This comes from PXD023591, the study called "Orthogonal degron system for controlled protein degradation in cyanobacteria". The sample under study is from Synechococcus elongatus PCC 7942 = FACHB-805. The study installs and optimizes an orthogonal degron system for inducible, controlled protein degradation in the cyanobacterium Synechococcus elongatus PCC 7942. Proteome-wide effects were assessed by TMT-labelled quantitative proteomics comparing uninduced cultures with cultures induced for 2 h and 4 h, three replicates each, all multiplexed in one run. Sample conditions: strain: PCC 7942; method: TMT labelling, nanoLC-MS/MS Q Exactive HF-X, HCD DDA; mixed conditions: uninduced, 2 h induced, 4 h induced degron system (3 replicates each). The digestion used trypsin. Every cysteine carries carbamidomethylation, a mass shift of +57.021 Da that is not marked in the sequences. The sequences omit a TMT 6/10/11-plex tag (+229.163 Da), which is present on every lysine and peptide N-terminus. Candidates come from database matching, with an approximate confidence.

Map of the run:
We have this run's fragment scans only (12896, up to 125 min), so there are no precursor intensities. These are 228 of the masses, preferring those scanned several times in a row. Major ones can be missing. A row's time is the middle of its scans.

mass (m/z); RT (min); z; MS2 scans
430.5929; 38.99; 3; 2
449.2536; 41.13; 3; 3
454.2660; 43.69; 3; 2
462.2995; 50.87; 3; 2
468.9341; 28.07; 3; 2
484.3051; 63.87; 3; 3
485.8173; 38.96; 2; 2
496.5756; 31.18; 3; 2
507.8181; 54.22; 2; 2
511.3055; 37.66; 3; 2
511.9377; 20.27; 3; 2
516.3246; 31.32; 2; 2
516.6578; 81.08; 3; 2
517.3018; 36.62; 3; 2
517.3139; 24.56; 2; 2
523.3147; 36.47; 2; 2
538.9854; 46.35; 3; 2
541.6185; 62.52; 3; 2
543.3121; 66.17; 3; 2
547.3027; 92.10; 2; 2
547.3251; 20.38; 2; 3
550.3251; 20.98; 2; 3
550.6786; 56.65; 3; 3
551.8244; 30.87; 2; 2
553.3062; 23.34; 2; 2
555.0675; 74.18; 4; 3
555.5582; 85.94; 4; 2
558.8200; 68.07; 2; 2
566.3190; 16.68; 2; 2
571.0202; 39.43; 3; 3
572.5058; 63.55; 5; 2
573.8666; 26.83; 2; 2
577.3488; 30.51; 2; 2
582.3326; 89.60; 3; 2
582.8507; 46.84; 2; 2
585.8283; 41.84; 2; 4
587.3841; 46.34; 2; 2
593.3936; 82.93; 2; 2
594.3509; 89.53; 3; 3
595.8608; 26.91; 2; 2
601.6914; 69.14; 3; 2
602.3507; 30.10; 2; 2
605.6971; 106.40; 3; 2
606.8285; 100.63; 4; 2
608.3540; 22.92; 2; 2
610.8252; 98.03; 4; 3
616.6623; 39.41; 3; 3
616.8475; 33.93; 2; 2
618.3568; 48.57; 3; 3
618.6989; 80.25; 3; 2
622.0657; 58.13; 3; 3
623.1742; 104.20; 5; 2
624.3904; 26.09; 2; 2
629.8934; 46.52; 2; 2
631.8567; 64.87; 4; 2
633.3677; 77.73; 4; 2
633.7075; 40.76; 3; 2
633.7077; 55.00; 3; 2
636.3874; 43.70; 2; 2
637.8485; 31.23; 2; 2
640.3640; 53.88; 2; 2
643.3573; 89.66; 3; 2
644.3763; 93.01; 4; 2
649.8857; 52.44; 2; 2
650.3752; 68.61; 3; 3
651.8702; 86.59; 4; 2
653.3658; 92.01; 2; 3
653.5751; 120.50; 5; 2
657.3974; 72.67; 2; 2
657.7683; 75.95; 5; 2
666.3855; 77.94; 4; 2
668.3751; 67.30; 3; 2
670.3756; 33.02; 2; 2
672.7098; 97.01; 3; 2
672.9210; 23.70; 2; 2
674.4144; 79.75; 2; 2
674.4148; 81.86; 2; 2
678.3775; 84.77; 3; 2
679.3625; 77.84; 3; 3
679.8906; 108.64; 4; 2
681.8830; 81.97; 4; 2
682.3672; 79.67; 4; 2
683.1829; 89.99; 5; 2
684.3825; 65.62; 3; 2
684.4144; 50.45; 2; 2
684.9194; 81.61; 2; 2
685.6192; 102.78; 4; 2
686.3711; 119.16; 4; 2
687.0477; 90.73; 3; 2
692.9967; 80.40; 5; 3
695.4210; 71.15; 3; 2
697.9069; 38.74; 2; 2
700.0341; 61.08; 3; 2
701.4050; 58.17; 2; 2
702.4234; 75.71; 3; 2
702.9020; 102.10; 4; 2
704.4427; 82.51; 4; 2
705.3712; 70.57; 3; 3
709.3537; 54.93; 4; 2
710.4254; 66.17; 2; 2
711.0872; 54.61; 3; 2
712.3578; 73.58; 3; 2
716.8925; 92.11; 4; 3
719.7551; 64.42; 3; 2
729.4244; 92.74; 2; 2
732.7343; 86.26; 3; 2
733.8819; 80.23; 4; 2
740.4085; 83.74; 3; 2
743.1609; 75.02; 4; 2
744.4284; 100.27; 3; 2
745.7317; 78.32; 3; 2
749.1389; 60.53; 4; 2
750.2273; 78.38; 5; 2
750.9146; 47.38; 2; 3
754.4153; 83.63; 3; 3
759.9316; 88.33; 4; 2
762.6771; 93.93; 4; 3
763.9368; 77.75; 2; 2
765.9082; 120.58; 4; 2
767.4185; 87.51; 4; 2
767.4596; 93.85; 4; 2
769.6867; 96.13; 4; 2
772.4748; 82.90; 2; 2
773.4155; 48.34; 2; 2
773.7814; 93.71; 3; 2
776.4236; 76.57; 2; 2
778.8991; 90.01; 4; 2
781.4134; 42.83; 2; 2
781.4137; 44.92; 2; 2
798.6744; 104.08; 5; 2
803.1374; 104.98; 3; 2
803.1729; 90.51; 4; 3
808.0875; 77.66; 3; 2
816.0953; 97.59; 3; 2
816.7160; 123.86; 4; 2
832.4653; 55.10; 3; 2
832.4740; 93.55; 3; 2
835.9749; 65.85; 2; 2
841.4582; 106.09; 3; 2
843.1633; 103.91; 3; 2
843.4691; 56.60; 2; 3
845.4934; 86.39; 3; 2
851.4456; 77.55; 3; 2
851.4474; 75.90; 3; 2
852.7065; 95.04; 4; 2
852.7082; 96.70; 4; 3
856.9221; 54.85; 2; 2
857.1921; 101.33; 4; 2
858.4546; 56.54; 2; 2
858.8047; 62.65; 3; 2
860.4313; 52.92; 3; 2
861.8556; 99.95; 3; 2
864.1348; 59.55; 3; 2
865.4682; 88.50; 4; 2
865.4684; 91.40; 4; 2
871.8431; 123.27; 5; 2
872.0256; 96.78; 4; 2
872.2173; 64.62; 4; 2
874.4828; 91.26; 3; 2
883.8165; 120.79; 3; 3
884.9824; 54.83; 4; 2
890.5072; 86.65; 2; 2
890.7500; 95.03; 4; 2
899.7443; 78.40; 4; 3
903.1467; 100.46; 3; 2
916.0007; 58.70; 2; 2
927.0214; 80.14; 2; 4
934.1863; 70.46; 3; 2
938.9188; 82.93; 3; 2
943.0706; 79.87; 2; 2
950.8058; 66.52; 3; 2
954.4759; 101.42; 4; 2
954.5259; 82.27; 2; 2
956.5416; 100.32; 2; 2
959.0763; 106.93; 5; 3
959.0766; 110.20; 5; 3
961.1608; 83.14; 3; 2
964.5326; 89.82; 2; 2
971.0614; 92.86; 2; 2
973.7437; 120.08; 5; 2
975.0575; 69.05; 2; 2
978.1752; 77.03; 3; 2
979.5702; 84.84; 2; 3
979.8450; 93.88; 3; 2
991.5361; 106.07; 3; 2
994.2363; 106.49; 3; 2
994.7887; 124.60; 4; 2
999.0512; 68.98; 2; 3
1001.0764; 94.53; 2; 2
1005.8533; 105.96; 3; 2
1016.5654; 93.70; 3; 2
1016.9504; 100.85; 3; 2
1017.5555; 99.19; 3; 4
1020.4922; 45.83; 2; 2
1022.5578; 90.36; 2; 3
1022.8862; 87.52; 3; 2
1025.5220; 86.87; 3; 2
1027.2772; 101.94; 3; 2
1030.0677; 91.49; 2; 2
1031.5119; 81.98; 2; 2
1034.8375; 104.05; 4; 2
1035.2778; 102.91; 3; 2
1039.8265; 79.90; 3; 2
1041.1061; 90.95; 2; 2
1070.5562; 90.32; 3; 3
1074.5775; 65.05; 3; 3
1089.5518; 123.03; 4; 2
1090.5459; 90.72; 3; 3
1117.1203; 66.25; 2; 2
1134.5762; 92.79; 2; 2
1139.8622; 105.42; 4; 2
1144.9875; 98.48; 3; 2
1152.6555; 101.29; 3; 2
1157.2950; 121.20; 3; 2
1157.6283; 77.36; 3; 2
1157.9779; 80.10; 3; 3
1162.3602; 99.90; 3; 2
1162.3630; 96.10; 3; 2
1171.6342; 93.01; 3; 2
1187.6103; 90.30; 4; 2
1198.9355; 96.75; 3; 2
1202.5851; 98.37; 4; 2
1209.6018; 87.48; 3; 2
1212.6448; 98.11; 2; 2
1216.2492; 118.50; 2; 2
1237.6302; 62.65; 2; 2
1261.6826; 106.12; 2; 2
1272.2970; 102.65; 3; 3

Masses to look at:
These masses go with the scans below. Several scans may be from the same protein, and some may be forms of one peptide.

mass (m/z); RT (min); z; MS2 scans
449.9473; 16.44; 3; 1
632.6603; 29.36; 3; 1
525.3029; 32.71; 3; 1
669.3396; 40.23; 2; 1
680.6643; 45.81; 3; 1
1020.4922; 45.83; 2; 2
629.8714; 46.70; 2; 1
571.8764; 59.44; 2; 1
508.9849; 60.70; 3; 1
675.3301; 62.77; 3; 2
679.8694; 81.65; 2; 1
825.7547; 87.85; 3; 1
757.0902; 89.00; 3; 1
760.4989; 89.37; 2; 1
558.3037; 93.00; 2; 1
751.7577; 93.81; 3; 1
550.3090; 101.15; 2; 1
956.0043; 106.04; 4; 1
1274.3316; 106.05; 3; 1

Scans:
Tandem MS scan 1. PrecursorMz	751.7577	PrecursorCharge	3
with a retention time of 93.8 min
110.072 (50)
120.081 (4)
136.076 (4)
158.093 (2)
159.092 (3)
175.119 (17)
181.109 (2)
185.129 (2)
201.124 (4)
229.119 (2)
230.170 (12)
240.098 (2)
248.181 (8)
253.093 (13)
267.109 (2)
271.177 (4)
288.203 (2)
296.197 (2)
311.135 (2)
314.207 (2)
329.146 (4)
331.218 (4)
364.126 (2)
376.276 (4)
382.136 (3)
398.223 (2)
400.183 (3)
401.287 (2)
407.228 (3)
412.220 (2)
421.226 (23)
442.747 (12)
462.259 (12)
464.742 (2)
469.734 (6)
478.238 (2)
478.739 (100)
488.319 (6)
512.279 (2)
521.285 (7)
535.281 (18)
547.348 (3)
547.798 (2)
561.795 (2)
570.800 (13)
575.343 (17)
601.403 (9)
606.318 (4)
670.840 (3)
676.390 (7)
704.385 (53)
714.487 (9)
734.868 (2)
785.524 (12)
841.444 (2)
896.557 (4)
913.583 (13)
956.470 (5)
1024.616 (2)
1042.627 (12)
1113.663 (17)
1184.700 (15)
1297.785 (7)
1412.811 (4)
ID: TMLEHDLAAEQAILSLLR 0.99
From: DNA protection during starvation protein (dps, Q55024)
Assigned peaks: 110.072 imm(H), 158.093 y1-NH3, 175.119 y1, 185.129 int LA, 201.124 int LS, 229.119 int DL, 230.170 cleaved tag, 253.093 int HD, 267.109 int EH, 271.177 y2-NH3, 288.203 y2, 296.197 int ILS-H2O, 311.135 int AEQ-H2O, 314.207 int ILS, 329.146 int AEQ, 331.218 b1, 364.126 int EHD-H2O, 382.136 int EHD, 400.183 int AAEQ, 401.287 y3, 412.220 b5-H2O^2+, 421.226 b5^2+, 462.259 b2, 469.734 b6-H2O^2+, 478.739 b6^2+, 488.319 y4, 535.281 b7^2+, 547.348 a3, 561.795 b8-H2O^2+, 570.800 b8^2+, 575.343 b3, 601.403 y5, 606.318 b9^2+, 670.840 b10^2+, 676.390 a4, 704.385 b4, 714.487 y6, 734.868 b11^2+, 785.524 y7, 841.444 b5, 896.557 y8-NH3, 913.583 y8, 956.470 b6, 1024.616 y9-H2O, 1042.627 y9, 1113.663 y10, 1184.700 y11, 1297.785 y12, 1412.811 y13

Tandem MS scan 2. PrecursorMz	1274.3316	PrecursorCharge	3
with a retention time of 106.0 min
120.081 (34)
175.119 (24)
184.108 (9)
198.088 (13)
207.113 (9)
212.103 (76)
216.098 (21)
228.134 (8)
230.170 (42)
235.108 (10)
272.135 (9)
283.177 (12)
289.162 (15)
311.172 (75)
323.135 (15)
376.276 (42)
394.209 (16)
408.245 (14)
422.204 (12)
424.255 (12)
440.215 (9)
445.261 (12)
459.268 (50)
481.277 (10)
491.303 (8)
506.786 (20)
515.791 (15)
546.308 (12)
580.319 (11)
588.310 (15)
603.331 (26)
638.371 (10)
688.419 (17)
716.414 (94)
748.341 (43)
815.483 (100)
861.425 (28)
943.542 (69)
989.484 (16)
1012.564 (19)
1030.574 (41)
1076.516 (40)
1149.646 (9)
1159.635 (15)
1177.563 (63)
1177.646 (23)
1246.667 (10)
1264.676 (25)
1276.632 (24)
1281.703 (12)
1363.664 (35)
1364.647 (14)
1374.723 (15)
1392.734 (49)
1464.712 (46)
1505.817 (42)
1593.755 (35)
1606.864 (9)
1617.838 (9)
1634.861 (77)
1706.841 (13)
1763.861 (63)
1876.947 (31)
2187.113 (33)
ID: TNTGLVQSFSQIEPNVLGLETSVTSQICEGLNR 0.99
From: DNA protection during starvation protein (dps, Q55024)
Assigned peaks: 120.081 imm(F), 175.119 y1, 184.108 int PN-CO, 198.088 int NT-H2O, 207.113 int SF-CO, 212.103 int PN, 216.098 int NT, 228.134 int VQ, 230.170 cleaved tag, 235.108 int SF, 272.135 y2-NH3, 289.162 y2, 311.172 int PNV, 424.255 int PNVL, 440.215 int EPNV, 445.261 b2, 459.268 y4, 481.277 int PNVLG, 546.308 b3, 588.310 y5, 603.331 b4, 688.419 a5, 716.414 b5, 748.341 y6, 815.483 b6, 861.425 y7, 943.542 b7, 989.484 y8, 1012.564 b8-H2O, 1030.574 b8, 1076.516 y9, 1149.646 a9, 1159.635 b9-H2O, 1177.563 y10, 1177.646 b9, 1246.667 b10-H2O, 1264.676 b10, 1276.632 y11, 1363.664 y12, 1374.723 b11-H2O, 1392.734 b11, 1464.712 y13, 1505.817 b12, 1593.755 y14, 1606.864 a13, 1617.838 b13-NH3, 1634.861 b13, 1706.841 y15, 1763.861 y16, 1876.947 y17, 2187.113 y20

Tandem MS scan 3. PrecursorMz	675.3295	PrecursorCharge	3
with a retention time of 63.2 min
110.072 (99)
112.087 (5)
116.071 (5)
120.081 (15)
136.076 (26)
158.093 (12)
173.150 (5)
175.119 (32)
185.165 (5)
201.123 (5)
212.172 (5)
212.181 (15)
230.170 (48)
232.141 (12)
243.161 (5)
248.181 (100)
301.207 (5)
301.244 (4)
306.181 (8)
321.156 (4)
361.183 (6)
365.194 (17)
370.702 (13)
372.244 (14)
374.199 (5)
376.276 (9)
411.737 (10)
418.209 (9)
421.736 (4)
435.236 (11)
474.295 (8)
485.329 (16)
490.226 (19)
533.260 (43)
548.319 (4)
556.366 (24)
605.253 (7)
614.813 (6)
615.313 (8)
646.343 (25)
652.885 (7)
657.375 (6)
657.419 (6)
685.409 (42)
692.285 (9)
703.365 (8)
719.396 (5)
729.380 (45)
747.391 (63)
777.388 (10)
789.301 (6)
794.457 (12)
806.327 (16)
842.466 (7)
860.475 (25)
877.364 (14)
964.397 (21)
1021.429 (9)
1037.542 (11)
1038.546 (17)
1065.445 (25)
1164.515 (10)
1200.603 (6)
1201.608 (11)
ID: GMDITIVTSANSDEEGR 0.99
From: Large ribosomal subunit protein uL5 (rplE, Q31L19)
Assigned peaks: 112.087 imm(R-NH3), 158.093 y1-NH3, 175.119 y1, 230.170 cleaved tag, 232.141 y2, 361.183 y3, 490.226 y4, 533.260 b3, 605.253 y5, 646.343 b4, 692.285 y6, 719.396 a5, 729.380 b5-H2O, 747.391 b5, 789.301 y7-NH3, 806.327 y7, 842.466 b6-H2O, 860.475 b6, 877.364 y8, 964.397 y9, 1065.445 y10, 1164.515 y11
Another precursor seems to contribute: AAIAEHYGADFVIPYR, charge 3, m/z 674.69; its peaks: 372.244 b2, 435.236 y3, 485.329 b3, 548.319 y4, 556.366 b4, 685.409 b5, 794.457 y6, 1037.542 y9, 1200.603 y10

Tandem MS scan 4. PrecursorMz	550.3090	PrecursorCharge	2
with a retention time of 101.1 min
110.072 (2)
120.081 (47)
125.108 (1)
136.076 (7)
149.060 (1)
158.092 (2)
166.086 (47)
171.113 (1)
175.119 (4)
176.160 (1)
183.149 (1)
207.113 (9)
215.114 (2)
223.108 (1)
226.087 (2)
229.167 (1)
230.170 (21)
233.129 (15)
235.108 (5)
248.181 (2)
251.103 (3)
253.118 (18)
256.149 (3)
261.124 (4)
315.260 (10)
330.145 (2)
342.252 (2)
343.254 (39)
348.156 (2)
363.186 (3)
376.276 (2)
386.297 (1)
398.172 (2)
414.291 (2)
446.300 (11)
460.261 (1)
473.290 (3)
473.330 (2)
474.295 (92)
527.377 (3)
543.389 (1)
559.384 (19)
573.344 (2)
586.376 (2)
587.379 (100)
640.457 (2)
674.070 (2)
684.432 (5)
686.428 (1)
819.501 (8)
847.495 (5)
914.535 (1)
ID: LMLPYSF 0.99
From: Large ribosomal subunit protein bL35 (rpmI, Q31NR1)
Assigned peaks: 120.081 imm(F), 136.076 imm(Y), 166.086 y1, 223.108 int YS-CO, 230.170 cleaved tag, 233.129 int PY-CO, 235.108 y2-H2O, 251.103 int YS, 253.118 y2, 261.124 int PY, 315.260 a1, 330.145 int PYS-H2O, 343.254 b1, 348.156 int PYS, 398.172 y3-H2O, 446.300 a2, 474.295 b2, 559.384 a3, 587.379 b3, 684.432 b4, 819.501 a5, 847.495 b5

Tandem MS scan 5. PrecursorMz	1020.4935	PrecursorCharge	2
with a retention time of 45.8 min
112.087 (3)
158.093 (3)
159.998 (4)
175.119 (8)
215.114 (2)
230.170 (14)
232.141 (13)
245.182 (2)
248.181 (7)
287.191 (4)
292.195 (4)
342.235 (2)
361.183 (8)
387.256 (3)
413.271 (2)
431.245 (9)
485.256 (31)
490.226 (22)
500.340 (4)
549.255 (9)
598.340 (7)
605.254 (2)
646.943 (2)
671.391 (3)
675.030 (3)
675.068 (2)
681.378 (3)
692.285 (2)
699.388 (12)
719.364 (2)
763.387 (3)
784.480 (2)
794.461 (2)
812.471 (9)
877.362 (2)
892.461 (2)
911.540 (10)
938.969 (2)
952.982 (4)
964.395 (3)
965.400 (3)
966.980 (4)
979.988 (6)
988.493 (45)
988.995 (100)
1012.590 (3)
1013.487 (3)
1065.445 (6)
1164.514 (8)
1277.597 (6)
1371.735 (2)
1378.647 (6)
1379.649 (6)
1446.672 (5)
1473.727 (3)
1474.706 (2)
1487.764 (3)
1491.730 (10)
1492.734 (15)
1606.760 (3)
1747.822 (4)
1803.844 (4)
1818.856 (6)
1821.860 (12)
Relative to scan 3, this peptide measures about 16.01 Da heavier. Recurring here: scan 3's y3, y4, y5, y6, y8, y9, y10 and y11. Shifted by that mass: that scan's b3 to 549.255, b5 to 763.387.
ID: GM[Oxidation]DITIVTSANSDEEGR 0.99
From: Large ribosomal subunit protein uL5 (rplE, Q31L19)
Assigned peaks: 112.087 imm(R-NH3), 158.093 y1-NH3, 175.119 y1, 215.114 y2-NH3, 230.170 cleaved tag, 232.141 y2, 287.191 b1, 361.183 y3, 485.256 b3-CH4SO, 490.226 y4, 549.255 b3, 598.340 b4-CH4SO, 605.254 y5, 692.285 y6, 699.388 b5-CH4SO, 763.387 b5, 812.471 b6-CH4SO, 877.362 y8, 911.540 b7-CH4SO, 964.395 y9, 965.400 y9 iso1, 988.493 prec-CH4SO^2+, 988.995 prec-CH4SO^2+ iso1, 1012.590 b8-CH4SO, 1065.445 y10, 1164.514 y11, 1277.597 y12, 1371.735 b12-CH4SO, 1378.647 y13, 1379.649 y13 iso1, 1473.727 y14-H2O, 1474.706 y14-NH3, 1491.730 y14, 1492.734 y14 iso1, 1606.760 y15

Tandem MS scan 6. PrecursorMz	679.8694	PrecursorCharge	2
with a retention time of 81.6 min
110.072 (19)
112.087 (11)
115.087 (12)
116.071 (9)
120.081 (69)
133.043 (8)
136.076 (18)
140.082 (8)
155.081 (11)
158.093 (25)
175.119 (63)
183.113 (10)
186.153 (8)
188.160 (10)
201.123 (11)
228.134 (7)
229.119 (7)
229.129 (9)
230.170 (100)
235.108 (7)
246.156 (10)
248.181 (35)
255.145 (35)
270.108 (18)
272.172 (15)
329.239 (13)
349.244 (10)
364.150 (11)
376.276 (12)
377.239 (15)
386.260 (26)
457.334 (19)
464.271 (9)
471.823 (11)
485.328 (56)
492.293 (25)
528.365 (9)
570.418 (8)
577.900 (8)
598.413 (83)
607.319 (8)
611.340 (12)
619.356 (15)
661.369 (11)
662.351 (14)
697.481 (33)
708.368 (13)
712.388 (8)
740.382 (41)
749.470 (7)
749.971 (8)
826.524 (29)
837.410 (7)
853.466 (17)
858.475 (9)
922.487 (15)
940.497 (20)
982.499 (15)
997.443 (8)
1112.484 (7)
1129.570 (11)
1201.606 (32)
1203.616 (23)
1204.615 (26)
ID: FSFELSFPR 0.99
From: VanY D-Ala-D-Ala carboxypeptidase. Metallo peptidase. MEROPS family M15B (Synpcc7942_1672, Q31ML7)
Assigned peaks: 112.087 imm(R-NH3), 120.081 imm(F), 158.093 y1-NH3, 175.119 y1, 230.170 cleaved tag, 255.145 y2-NH3, 272.172 y2, 349.244 a1, 364.150 int SFE, 377.239 b1, 464.271 b2, 611.340 b3, 619.356 y5, 712.388 a4, 740.382 b4, 853.466 b5, 922.487 b6-H2O, 940.497 b6, 982.499 y8
Another precursor seems to contribute: VGVLVEVNCETDFVAR, charge 3, m/z 679.36; its peaks: 246.156 y2, 386.260 b2, 485.328 b3, 492.293 y4, 598.413 b4, 607.319 y5, 697.481 b5, 708.368 y6, 826.524 b6, 837.410 y7, 997.443 y8

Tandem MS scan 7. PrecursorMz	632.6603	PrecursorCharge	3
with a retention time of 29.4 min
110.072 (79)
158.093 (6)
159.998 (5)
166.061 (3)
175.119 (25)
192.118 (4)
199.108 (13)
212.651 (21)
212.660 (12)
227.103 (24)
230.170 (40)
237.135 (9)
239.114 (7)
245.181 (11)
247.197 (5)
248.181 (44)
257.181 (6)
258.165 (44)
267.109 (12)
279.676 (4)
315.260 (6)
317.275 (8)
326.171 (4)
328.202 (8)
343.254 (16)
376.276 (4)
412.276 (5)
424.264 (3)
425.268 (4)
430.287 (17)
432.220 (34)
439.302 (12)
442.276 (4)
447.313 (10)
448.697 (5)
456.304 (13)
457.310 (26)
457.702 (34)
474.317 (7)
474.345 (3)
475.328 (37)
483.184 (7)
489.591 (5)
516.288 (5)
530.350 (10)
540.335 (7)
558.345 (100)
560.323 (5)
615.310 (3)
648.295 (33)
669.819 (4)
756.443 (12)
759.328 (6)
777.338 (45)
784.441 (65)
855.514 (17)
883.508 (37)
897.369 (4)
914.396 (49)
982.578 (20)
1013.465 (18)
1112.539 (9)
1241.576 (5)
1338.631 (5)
ID: LSQPEVVHETDQER 0.99
From: Large ribosomal subunit protein bL35 (rpmI, Q31NR1)
Assigned peaks: 110.072 imm(H), 158.093 y1-NH3, 175.119 y1, 199.108 int PE-CO, 227.103 int PE, 230.170 cleaved tag, 237.135 int VH, 239.114 int HE-CO, 267.109 int HE, 315.260 a1, 326.171 int PEV, 343.254 b1, 412.276 b2-H2O, 430.287 b2, 432.220 y3, 448.697 y7-H2O^2+, 457.702 y7^2+, 483.184 int HETD, 530.350 a3, 540.335 b3-H2O, 558.345 b3, 560.323 b8^2+, 648.295 y5, 669.819 y11^2+, 756.443 a5, 759.328 y6-H2O, 777.338 y6, 784.441 b5, 855.514 a6, 883.508 b6, 897.369 y7-NH3, 914.396 y7, 982.578 b7, 1013.465 y8, 1112.539 y9, 1241.576 y10, 1338.631 y11

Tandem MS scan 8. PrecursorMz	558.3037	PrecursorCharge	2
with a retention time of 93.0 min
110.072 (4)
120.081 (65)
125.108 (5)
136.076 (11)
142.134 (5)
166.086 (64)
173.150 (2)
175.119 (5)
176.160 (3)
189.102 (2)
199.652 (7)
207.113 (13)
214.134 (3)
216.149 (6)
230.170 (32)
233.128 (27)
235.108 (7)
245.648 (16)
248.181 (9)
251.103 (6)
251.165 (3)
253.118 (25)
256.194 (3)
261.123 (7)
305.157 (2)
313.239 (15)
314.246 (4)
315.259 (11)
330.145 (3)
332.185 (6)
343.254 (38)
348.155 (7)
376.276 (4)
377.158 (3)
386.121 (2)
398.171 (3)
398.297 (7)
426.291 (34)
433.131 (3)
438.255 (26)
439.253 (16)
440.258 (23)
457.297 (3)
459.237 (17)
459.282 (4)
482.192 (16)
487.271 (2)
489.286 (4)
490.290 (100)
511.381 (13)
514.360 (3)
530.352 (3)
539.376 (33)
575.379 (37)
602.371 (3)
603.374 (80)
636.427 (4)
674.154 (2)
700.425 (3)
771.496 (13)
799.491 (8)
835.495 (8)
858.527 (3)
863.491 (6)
Against scan 4, this peptide measures about 15.99 Da heavier. The peaks in common include scan 4's b1, y1 and y2. Moved by the same mass: that scan's b2 to 490.290, b3 to 603.374, b4 to 700.425, b5 to 863.491.
ID: LM[Oxidation]LPYSF 0.99
From: Large ribosomal subunit protein bL35 (rpmI, Q31NR1)
Assigned peaks: 120.081 imm(F), 136.076 imm(Y), 166.086 y1, 230.170 cleaved tag, 233.128 int PY-CO, 235.108 y2-H2O, 251.103 int YS, 253.118 y2, 261.123 int PY, 315.259 a1, 330.145 int PYS-H2O, 343.254 b1, 348.155 int PYS, 398.171 y3-H2O, 426.291 b2-CH4SO, 490.290 b2, 539.376 b3-CH4SO, 575.379 a3, 603.374 b3, 636.427 b4-CH4SO, 700.425 b4, 799.491 b5-CH4SO, 835.495 a5, 863.491 b5

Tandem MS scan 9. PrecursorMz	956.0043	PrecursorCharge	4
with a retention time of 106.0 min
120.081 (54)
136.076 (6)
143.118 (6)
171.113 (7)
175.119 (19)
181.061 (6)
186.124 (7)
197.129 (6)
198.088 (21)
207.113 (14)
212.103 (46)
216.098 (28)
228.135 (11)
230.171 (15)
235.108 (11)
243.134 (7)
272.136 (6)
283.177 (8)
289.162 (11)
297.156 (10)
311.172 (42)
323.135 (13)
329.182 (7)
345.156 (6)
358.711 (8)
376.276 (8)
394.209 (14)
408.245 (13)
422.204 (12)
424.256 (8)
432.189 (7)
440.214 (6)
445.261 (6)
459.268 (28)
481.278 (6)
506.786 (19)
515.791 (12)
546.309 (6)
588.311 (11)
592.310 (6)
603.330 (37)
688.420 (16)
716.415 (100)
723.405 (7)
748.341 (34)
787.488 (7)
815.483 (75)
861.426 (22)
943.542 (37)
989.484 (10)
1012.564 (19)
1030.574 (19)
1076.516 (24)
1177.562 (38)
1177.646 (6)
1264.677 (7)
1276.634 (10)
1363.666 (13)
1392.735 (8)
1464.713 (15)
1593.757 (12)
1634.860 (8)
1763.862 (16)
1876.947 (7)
Same neutral mass as scan 2, in a different charge state and at about the same time. Shared peaks include scan 2's y9, y10, y11, y12, y13, y14, y16 and y17.
ID: TNTGLVQSFSQIEPNVLGLETSVTSQICEGLNR 0.90
From: DNA protection during starvation protein (dps, Q55024)
Assigned peaks: 120.081 imm(F), 143.118 int GL-CO, 171.113 int GL, 175.119 y1, 198.088 int NT-H2O, 207.113 int SF-CO, 212.103 int PN, 216.098 int NT, 228.135 int VQ, 230.171 cleaved tag, 235.108 int SF, 243.134 int IE, 272.136 y2-NH3, 289.162 y2, 311.172 int PNV, 329.182 int SQI, 424.256 int PNVL, 440.214 int EPNV, 445.261 b2, 459.268 y4, 481.278 int PNVLG, 546.309 b3, 588.311 y5, 603.330 b4, 688.420 a5, 716.415 b5, 748.341 y6, 787.488 a6, 815.483 b6, 861.426 y7, 943.542 b7, 989.484 y8, 1012.564 b8-H2O, 1030.574 b8, 1076.516 y9, 1177.562 y10, 1177.646 b9, 1264.677 b10, 1276.634 y11, 1363.666 y12, 1392.735 b11, 1464.713 y13, 1593.757 y14, 1634.860 b13, 1763.862 y16, 1876.947 y17

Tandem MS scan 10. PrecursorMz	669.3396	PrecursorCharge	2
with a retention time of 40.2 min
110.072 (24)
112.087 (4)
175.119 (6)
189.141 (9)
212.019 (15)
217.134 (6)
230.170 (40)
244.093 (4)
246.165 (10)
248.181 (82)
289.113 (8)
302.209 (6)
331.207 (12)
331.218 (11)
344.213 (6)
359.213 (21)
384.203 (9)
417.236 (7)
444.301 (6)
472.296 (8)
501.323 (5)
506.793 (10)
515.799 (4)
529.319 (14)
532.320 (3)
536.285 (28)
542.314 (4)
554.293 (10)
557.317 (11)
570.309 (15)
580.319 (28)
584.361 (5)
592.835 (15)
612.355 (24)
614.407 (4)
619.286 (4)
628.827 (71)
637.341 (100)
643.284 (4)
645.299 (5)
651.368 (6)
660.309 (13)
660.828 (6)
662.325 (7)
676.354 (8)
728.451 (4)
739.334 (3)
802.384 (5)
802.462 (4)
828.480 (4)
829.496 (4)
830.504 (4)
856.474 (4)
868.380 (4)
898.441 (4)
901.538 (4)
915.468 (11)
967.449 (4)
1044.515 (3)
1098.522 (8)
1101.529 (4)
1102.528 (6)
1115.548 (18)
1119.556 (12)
ID: ELGM[Oxidation]PFREN 0.90
From: Large ribosomal subunit protein uL5 (rplE, Q31L19)
Assigned peaks: 112.087 imm(R-NH3), 230.170 cleaved tag, 244.093 y2-H2O, 331.218 a1, 359.213 b1, 444.301 a2, 472.296 b2, 501.323 a3, 529.319 b3, 612.355 b4-CH4SO, 637.341 prec-CH4SO^2+, 645.299 y5-NH3, 660.828 prec-NH3^2+, 662.325 y5, 676.354 b4, 802.384 y7-CH4SO, 856.474 b6-CH4SO, 915.468 y8-CH4SO
Another precursor seems to contribute: GITINTAHVEYETGNR, charge 3, m/z 668.68; its peaks: 175.119 y1, 614.407 b4, 728.451 b5, 739.334 y6, 829.496 b6, 868.380 y7, 967.449 y8

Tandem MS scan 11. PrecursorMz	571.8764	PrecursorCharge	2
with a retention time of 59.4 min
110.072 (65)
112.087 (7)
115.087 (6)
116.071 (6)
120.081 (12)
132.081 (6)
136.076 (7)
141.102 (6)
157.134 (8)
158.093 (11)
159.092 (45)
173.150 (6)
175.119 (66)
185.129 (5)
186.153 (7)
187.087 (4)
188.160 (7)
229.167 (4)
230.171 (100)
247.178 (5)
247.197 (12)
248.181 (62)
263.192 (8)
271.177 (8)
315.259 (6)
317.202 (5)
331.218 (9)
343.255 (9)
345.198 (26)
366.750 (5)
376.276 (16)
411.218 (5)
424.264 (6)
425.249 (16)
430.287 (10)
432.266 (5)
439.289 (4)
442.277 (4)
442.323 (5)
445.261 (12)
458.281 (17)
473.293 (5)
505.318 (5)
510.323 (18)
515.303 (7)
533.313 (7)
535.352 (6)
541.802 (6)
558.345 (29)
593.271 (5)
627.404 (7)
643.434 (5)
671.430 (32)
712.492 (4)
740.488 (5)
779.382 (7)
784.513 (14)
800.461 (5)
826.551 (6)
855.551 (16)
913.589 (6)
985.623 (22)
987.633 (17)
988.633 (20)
ID: SGALILAIR 0.99
From: Potassium channel protein (Synpcc7942_0683, Q31QF4)
Assigned peaks: 112.087 imm(R-NH3), 158.093 y1-NH3, 175.119 y1, 230.171 cleaved tag, 271.177 y2-NH3, 317.202 b1, 445.261 b3, 558.345 b4, 643.434 a5, 671.430 b5, 784.513 b6, 826.551 y8, 855.551 b7

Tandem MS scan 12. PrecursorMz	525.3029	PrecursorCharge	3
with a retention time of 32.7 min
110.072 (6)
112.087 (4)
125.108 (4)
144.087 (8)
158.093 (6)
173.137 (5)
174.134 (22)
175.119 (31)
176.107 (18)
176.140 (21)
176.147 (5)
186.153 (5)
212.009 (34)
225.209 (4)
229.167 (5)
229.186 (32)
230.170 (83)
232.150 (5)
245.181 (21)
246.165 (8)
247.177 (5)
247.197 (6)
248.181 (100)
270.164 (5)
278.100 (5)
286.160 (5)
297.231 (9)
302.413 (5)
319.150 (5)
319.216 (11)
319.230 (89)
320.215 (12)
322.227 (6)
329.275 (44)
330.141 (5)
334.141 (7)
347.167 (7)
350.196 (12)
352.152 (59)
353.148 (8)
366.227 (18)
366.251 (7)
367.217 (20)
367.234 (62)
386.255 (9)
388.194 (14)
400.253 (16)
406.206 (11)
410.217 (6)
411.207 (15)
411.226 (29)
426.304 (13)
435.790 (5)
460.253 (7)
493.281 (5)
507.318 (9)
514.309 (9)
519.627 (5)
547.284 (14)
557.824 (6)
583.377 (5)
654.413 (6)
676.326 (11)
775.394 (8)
ID: RLTAQVESLGDR 0.90
From: DNA protection during starvation protein (dps, Q55024)
Assigned peaks: 112.087 imm(R-NH3), 158.093 y1-NH3, 175.119 y1, 230.170 cleaved tag, 330.141 y3-NH3, 347.167 y3, 400.253 b5^2+, 460.253 y4, 514.309 b7^2+, 519.627 prec-NH3^3+, 547.284 y5, 557.824 b8^2+, 583.377 b3-NH3, 654.413 b4-NH3, 676.326 y6, 775.394 y7

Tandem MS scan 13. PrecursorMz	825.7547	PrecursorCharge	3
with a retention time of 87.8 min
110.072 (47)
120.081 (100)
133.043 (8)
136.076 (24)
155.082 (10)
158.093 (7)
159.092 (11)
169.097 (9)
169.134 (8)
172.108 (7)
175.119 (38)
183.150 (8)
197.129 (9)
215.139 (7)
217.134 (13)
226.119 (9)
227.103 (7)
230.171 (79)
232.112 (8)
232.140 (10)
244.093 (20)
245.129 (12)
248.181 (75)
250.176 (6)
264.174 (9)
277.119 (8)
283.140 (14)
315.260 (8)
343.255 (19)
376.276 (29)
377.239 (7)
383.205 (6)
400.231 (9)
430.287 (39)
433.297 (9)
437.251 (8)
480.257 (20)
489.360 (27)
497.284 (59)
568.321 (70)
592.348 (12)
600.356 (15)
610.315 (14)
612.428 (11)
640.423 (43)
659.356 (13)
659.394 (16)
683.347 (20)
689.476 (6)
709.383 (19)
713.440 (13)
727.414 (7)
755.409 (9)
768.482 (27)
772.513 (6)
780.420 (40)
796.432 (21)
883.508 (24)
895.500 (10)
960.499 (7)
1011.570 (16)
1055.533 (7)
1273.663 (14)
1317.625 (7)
ID: LSPLQDQFDFCVIDAPPQR 0.99
From: Maintenance of carboxysome distribution protein A (mcdA, Q8GJM5)
Assigned peaks: 120.081 imm(F), 133.043 imm(C(cam)), 158.093 y1-NH3, 169.097 int AP, 175.119 y1, 226.119 int PQ, 230.171 cleaved tag, 244.093 int QD, 315.260 a1, 343.255 b1, 383.205 y3-NH3, 400.231 y3, 430.287 b2, 480.257 y4-NH3, 497.284 y4, 568.321 y5, 612.428 a4, 640.423 b4, 683.347 y6, 768.482 b5, 796.432 y7, 883.508 b6, 895.500 y8, 1011.570 b7, 1055.533 y9, 1273.663 b9, 1317.625 y11

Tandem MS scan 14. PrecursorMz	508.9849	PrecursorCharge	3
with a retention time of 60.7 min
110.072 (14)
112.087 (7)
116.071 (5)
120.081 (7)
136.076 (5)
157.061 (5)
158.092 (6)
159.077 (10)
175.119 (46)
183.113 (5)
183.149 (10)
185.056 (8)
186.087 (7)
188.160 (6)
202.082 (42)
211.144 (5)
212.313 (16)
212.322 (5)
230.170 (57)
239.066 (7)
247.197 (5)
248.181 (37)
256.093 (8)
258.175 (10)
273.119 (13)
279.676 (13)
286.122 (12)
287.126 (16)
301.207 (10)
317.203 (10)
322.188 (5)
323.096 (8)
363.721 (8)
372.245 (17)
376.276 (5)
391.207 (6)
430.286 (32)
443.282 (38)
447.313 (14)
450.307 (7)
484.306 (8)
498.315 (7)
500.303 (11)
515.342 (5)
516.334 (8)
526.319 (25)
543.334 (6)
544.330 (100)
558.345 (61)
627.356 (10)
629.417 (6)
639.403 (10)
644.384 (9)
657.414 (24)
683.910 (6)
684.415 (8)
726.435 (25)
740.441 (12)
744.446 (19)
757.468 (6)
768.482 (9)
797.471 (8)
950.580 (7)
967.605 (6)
ID: SIQPLIEALRR 0.99
From: Armadillo:PBS lyase HEAT-like repeat (Synpcc7942_1752, Q31MD7)
Assigned peaks: 112.087 imm(R-NH3), 158.092 y1-NH3, 175.119 y1, 230.170 cleaved tag, 258.175 y4^2+, 317.203 b1, 430.286 b2, 484.306 y8^2+, 498.315 y4-NH3, 515.342 y4, 558.345 b3, 627.356 y5-NH3, 644.384 y5, 740.441 y6-NH3, 757.468 y6, 768.482 b5, 950.580 y8-NH3, 967.605 y8

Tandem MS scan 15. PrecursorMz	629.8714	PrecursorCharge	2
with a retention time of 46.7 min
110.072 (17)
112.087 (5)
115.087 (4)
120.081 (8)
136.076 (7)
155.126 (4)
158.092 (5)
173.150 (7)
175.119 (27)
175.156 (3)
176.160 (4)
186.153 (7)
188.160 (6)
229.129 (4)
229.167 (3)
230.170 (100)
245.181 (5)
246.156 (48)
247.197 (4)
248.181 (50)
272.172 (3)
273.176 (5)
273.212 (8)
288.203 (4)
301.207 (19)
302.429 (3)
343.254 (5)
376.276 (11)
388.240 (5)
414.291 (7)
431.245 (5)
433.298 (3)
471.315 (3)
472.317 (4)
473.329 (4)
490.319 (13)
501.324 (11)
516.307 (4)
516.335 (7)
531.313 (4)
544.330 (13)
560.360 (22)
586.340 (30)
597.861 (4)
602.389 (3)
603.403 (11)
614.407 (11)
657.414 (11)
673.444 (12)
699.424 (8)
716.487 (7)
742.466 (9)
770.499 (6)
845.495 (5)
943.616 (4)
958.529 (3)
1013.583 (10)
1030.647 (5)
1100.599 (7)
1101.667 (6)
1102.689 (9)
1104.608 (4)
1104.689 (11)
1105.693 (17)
ID: ASLLQVGDAR 0.99
From: Armadillo:PBS lyase HEAT-like repeat (Synpcc7942_1752, Q31MD7)
Assigned peaks: 112.087 imm(R-NH3), 158.092 y1-NH3, 175.119 y1, 229.129 y2-NH3, 230.170 cleaved tag, 246.156 y2, 273.212 a1, 301.207 b1, 388.240 b2, 473.329 a3, 501.324 b3, 614.407 b4, 742.466 b5, 958.529 y9, 1013.583 b8
Another precursor seems to contribute: AIGDLPSK, charge 2, m/z 629.89; its peaks: 376.276 y1, 414.291 b2, 471.315 b3, 560.360 y3, 586.340 b4, 673.444 y4, 699.424 b5, 845.495 y6

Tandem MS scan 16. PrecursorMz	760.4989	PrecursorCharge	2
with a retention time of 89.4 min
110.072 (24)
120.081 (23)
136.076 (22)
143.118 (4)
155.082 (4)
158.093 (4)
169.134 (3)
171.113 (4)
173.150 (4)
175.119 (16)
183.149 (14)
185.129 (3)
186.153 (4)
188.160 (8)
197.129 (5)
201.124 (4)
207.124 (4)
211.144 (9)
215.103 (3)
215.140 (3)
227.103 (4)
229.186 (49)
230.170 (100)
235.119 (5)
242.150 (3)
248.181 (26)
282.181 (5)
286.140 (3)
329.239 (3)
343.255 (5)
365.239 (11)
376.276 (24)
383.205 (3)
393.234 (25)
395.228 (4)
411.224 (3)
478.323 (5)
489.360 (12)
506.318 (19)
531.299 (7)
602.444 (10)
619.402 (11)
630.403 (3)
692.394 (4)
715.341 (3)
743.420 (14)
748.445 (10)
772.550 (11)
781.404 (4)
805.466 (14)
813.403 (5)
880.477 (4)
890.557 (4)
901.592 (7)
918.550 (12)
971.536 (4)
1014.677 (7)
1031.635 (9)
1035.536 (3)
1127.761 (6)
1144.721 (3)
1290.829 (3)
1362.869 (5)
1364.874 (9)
ID: YLLEGILLK 0.99
From: DNA protection during starvation protein (dps, Q55024)
Assigned peaks: 136.076 imm(Y), 230.170 cleaved tag, 365.239 a1, 376.276 y1, 393.234 b1, 478.323 a2, 489.360 y2, 506.318 b2, 602.444 y3, 619.402 b3, 748.445 b4, 772.550 y5, 805.466 b5, 890.557 a6, 901.592 y6, 918.550 b6, 1014.677 y7, 1031.635 b7, 1127.761 y8, 1144.721 b8

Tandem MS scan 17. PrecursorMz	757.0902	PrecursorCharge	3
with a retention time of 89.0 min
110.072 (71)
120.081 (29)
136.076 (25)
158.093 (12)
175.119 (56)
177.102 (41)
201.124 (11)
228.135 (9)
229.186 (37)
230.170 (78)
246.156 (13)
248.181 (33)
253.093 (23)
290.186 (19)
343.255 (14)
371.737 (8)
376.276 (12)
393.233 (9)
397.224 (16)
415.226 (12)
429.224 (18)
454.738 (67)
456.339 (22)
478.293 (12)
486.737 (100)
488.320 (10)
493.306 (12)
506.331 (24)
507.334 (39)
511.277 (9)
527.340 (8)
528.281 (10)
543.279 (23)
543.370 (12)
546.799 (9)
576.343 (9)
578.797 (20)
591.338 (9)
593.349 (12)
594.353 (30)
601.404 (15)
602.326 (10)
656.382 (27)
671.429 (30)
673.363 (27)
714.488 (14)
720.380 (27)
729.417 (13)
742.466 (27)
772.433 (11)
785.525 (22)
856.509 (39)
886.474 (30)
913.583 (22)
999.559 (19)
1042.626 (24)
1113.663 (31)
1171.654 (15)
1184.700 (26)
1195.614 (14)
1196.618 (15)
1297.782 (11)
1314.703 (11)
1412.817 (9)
Compared with scan 1, the neutral mass is about 16.00 Da heavier. The peaks in common include that scan's y6, y7, y8, y9, y10, y11, y12 and y13. Moved by the same mass, divided by the ion's charge: that scan's b3 to 591.338, b4 to 720.380, b5^2+ to 429.224, b6^2+ to 486.737, b7^2+ to 543.279.
ID: TM[Oxidation]LEHDLAAEQAILSLLR 0.99
From: DNA protection during starvation protein (dps, Q55024)
Assigned peaks: 110.072 imm(H), 158.093 y1-NH3, 175.119 y1, 230.170 cleaved tag, 429.224 b5^2+, 486.737 b6^2+, 488.320 y4, 527.340 b3-CH4SO, 543.279 b7^2+, 578.797 b8^2+, 591.338 b3, 601.404 y5, 656.382 b4-CH4SO, 714.488 y6, 720.380 b4, 785.525 y7, 913.583 y8, 1042.626 y9, 1113.663 y10, 1184.700 y11, 1297.782 y12, 1412.817 y13
Another precursor seems to contribute: LISQANVTDVLNVAVQEAR, charge 3, m/z 757.10; its peaks: 246.156 y2, 456.339 b2, 543.370 b3, 602.326 y5, 671.429 b4, 673.363 y6, 742.466 b5, 772.433 y7, 856.509 b6, 886.474 y8, 999.559 y9, 1171.654 b9, 1314.703 y12

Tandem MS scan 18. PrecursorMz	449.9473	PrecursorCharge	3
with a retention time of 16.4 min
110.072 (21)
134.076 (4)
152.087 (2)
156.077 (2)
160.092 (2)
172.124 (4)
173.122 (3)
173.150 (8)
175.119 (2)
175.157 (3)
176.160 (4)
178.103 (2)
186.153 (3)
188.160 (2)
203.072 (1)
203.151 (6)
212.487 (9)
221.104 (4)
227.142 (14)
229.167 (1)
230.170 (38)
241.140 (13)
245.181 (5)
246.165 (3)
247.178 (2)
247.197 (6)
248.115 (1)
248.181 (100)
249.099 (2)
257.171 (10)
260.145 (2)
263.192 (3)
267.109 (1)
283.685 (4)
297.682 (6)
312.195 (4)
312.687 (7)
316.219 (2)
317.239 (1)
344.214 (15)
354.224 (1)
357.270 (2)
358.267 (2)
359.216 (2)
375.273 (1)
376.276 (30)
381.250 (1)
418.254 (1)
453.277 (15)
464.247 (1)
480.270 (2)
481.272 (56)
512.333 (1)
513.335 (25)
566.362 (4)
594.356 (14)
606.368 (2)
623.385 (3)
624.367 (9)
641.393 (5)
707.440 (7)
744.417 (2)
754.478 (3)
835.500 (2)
ID: NHLLQHK 0.99
From: Large ribosomal subunit protein bL35 (rpmI, Q31NR1)
Assigned peaks: 110.072 imm(H), 230.170 cleaved tag, 241.140 b2^2+, 257.171 y2^2+, 297.682 b3^2+, 312.687 y3-NH3^2+, 316.219 a1, 344.214 b1, 354.224 b4^2+, 358.267 y1-H2O, 376.276 y1, 418.254 b5^2+, 453.277 a2, 464.247 b2-NH3, 481.272 b2, 513.335 y2, 566.362 a3, 594.356 b3, 623.385 y3-H2O, 624.367 y3-NH3, 641.393 y3, 707.440 b4, 754.478 y4, 835.500 b5

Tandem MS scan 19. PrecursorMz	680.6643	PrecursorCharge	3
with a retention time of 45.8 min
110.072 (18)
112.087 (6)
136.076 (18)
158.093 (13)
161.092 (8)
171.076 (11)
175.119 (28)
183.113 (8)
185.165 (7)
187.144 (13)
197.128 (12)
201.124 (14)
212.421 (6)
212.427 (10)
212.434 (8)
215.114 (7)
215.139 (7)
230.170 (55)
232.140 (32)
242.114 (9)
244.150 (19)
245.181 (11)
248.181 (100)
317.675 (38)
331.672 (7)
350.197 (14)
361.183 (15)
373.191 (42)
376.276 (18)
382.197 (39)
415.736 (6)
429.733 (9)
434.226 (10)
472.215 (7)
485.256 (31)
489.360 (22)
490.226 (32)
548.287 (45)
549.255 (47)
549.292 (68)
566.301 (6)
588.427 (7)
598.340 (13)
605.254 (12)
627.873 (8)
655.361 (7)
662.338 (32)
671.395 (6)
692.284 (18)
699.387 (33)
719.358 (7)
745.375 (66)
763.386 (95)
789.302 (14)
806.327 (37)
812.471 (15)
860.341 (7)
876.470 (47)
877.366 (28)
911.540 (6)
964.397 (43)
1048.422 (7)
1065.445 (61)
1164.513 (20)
Same neutral mass as scan 5, at another charge and at about the same time. Shared peaks include that scan's y3, y4, y5, y6, y8, y9, y10 and y11.
ID: GM[Oxidation]DITIVTSANSDEEGR 0.99
From: Large ribosomal subunit protein uL5 (rplE, Q31L19)
Assigned peaks: 112.087 imm(R-NH3), 158.093 y1-NH3, 175.119 y1, 183.113 int VT-H2O, 187.144 int IT-CO, 197.128 int IT-H2O, 201.124 int VT, 215.114 y2-NH3, 215.139 int IT, 230.170 cleaved tag, 232.140 y2, 361.183 y3, 434.226 b2, 472.215 y4-H2O, 485.256 b3-CH4SO, 490.226 y4, 549.255 b3, 598.340 b4-CH4SO, 605.254 y5, 662.338 b4, 692.284 y6, 699.387 b5-CH4SO, 745.375 b5-H2O, 763.386 b5, 789.302 y7-NH3, 806.327 y7, 812.471 b6-CH4SO, 860.341 y8-NH3, 876.470 b6, 877.366 y8, 911.540 b7-CH4SO, 964.397 y9, 1048.422 y10-NH3, 1065.445 y10, 1164.513 y11

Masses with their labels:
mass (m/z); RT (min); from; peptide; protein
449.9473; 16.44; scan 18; NHLLQHK; rpmI
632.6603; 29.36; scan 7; LSQPEVVHETDQER; rpmI
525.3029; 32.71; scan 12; RLTAQVESLGDR; dps
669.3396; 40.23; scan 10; ELGM[Oxidation]PFREN; rplE
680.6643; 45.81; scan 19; GM[Oxidation]DITIVTSANSDEEGR; rplE
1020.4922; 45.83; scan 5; GM[Oxidation]DITIVTSANSDEEGR; rplE
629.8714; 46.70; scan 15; ASLLQVGDAR; Armadillo:PBS lyase HEAT-like repeat (Q31MD7)
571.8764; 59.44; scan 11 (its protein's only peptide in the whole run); SGALILAIR; Potassium channel protein (Q31QF4) (rests on one peptide)
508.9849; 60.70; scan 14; SIQPLIEALRR; Armadillo:PBS lyase HEAT-like repeat (Q31MD7)
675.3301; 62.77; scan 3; GMDITIVTSANSDEEGR; rplE
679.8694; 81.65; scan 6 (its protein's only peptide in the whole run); FSFELSFPR; VanY D-Ala-D-Ala carboxypeptidase. Metallo peptidase. MEROPS family M15B (Q31ML7) (rests on one peptide)
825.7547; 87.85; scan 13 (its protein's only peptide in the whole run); LSPLQDQFDFCVIDAPPQR; mcdA (rests on one peptide)
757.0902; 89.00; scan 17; TM[Oxidation]LEHDLAAEQAILSLLR; dps
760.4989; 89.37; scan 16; YLLEGILLK; dps
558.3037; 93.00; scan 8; LM[Oxidation]LPYSF; rpmI
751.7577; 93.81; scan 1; TMLEHDLAAEQAILSLLR; dps
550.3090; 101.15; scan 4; LMLPYSF; rpmI
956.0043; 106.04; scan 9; TNTGLVQSFSQIEPNVLGLETSVTSQICEGLNR; dps
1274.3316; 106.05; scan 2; TNTGLVQSFSQIEPNVLGLETSVTSQICEGLNR; dps

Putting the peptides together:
- Scans 1, 2, 9, 12, 16 and 17: 4 peptides of DNA protection during starvation protein (dps, Q55024). These scans cover residues 2-34, 115-144 and 148-156 of its 176 residues.
- Scans 3, 5, 10 and 19: 2 peptides of Large ribosomal subunit protein uL5 (rplE, Q31L19). These scans cover residues 150-166 and 171-179 of its 179 residues.
- Scans 4, 7, 8 and 18: 3 peptides of Large ribosomal subunit protein bL35 (rpmI, Q31NR1). These scans cover residues 30-36, 44-57 and 60-66 of its 66 residues.
- Scans 14 and 15: 2 peptides of Armadillo:PBS lyase HEAT-like repeat (Synpcc7942_1752, Q31MD7). These scans cover residues 127-137 and 226-235 of its 250 residues.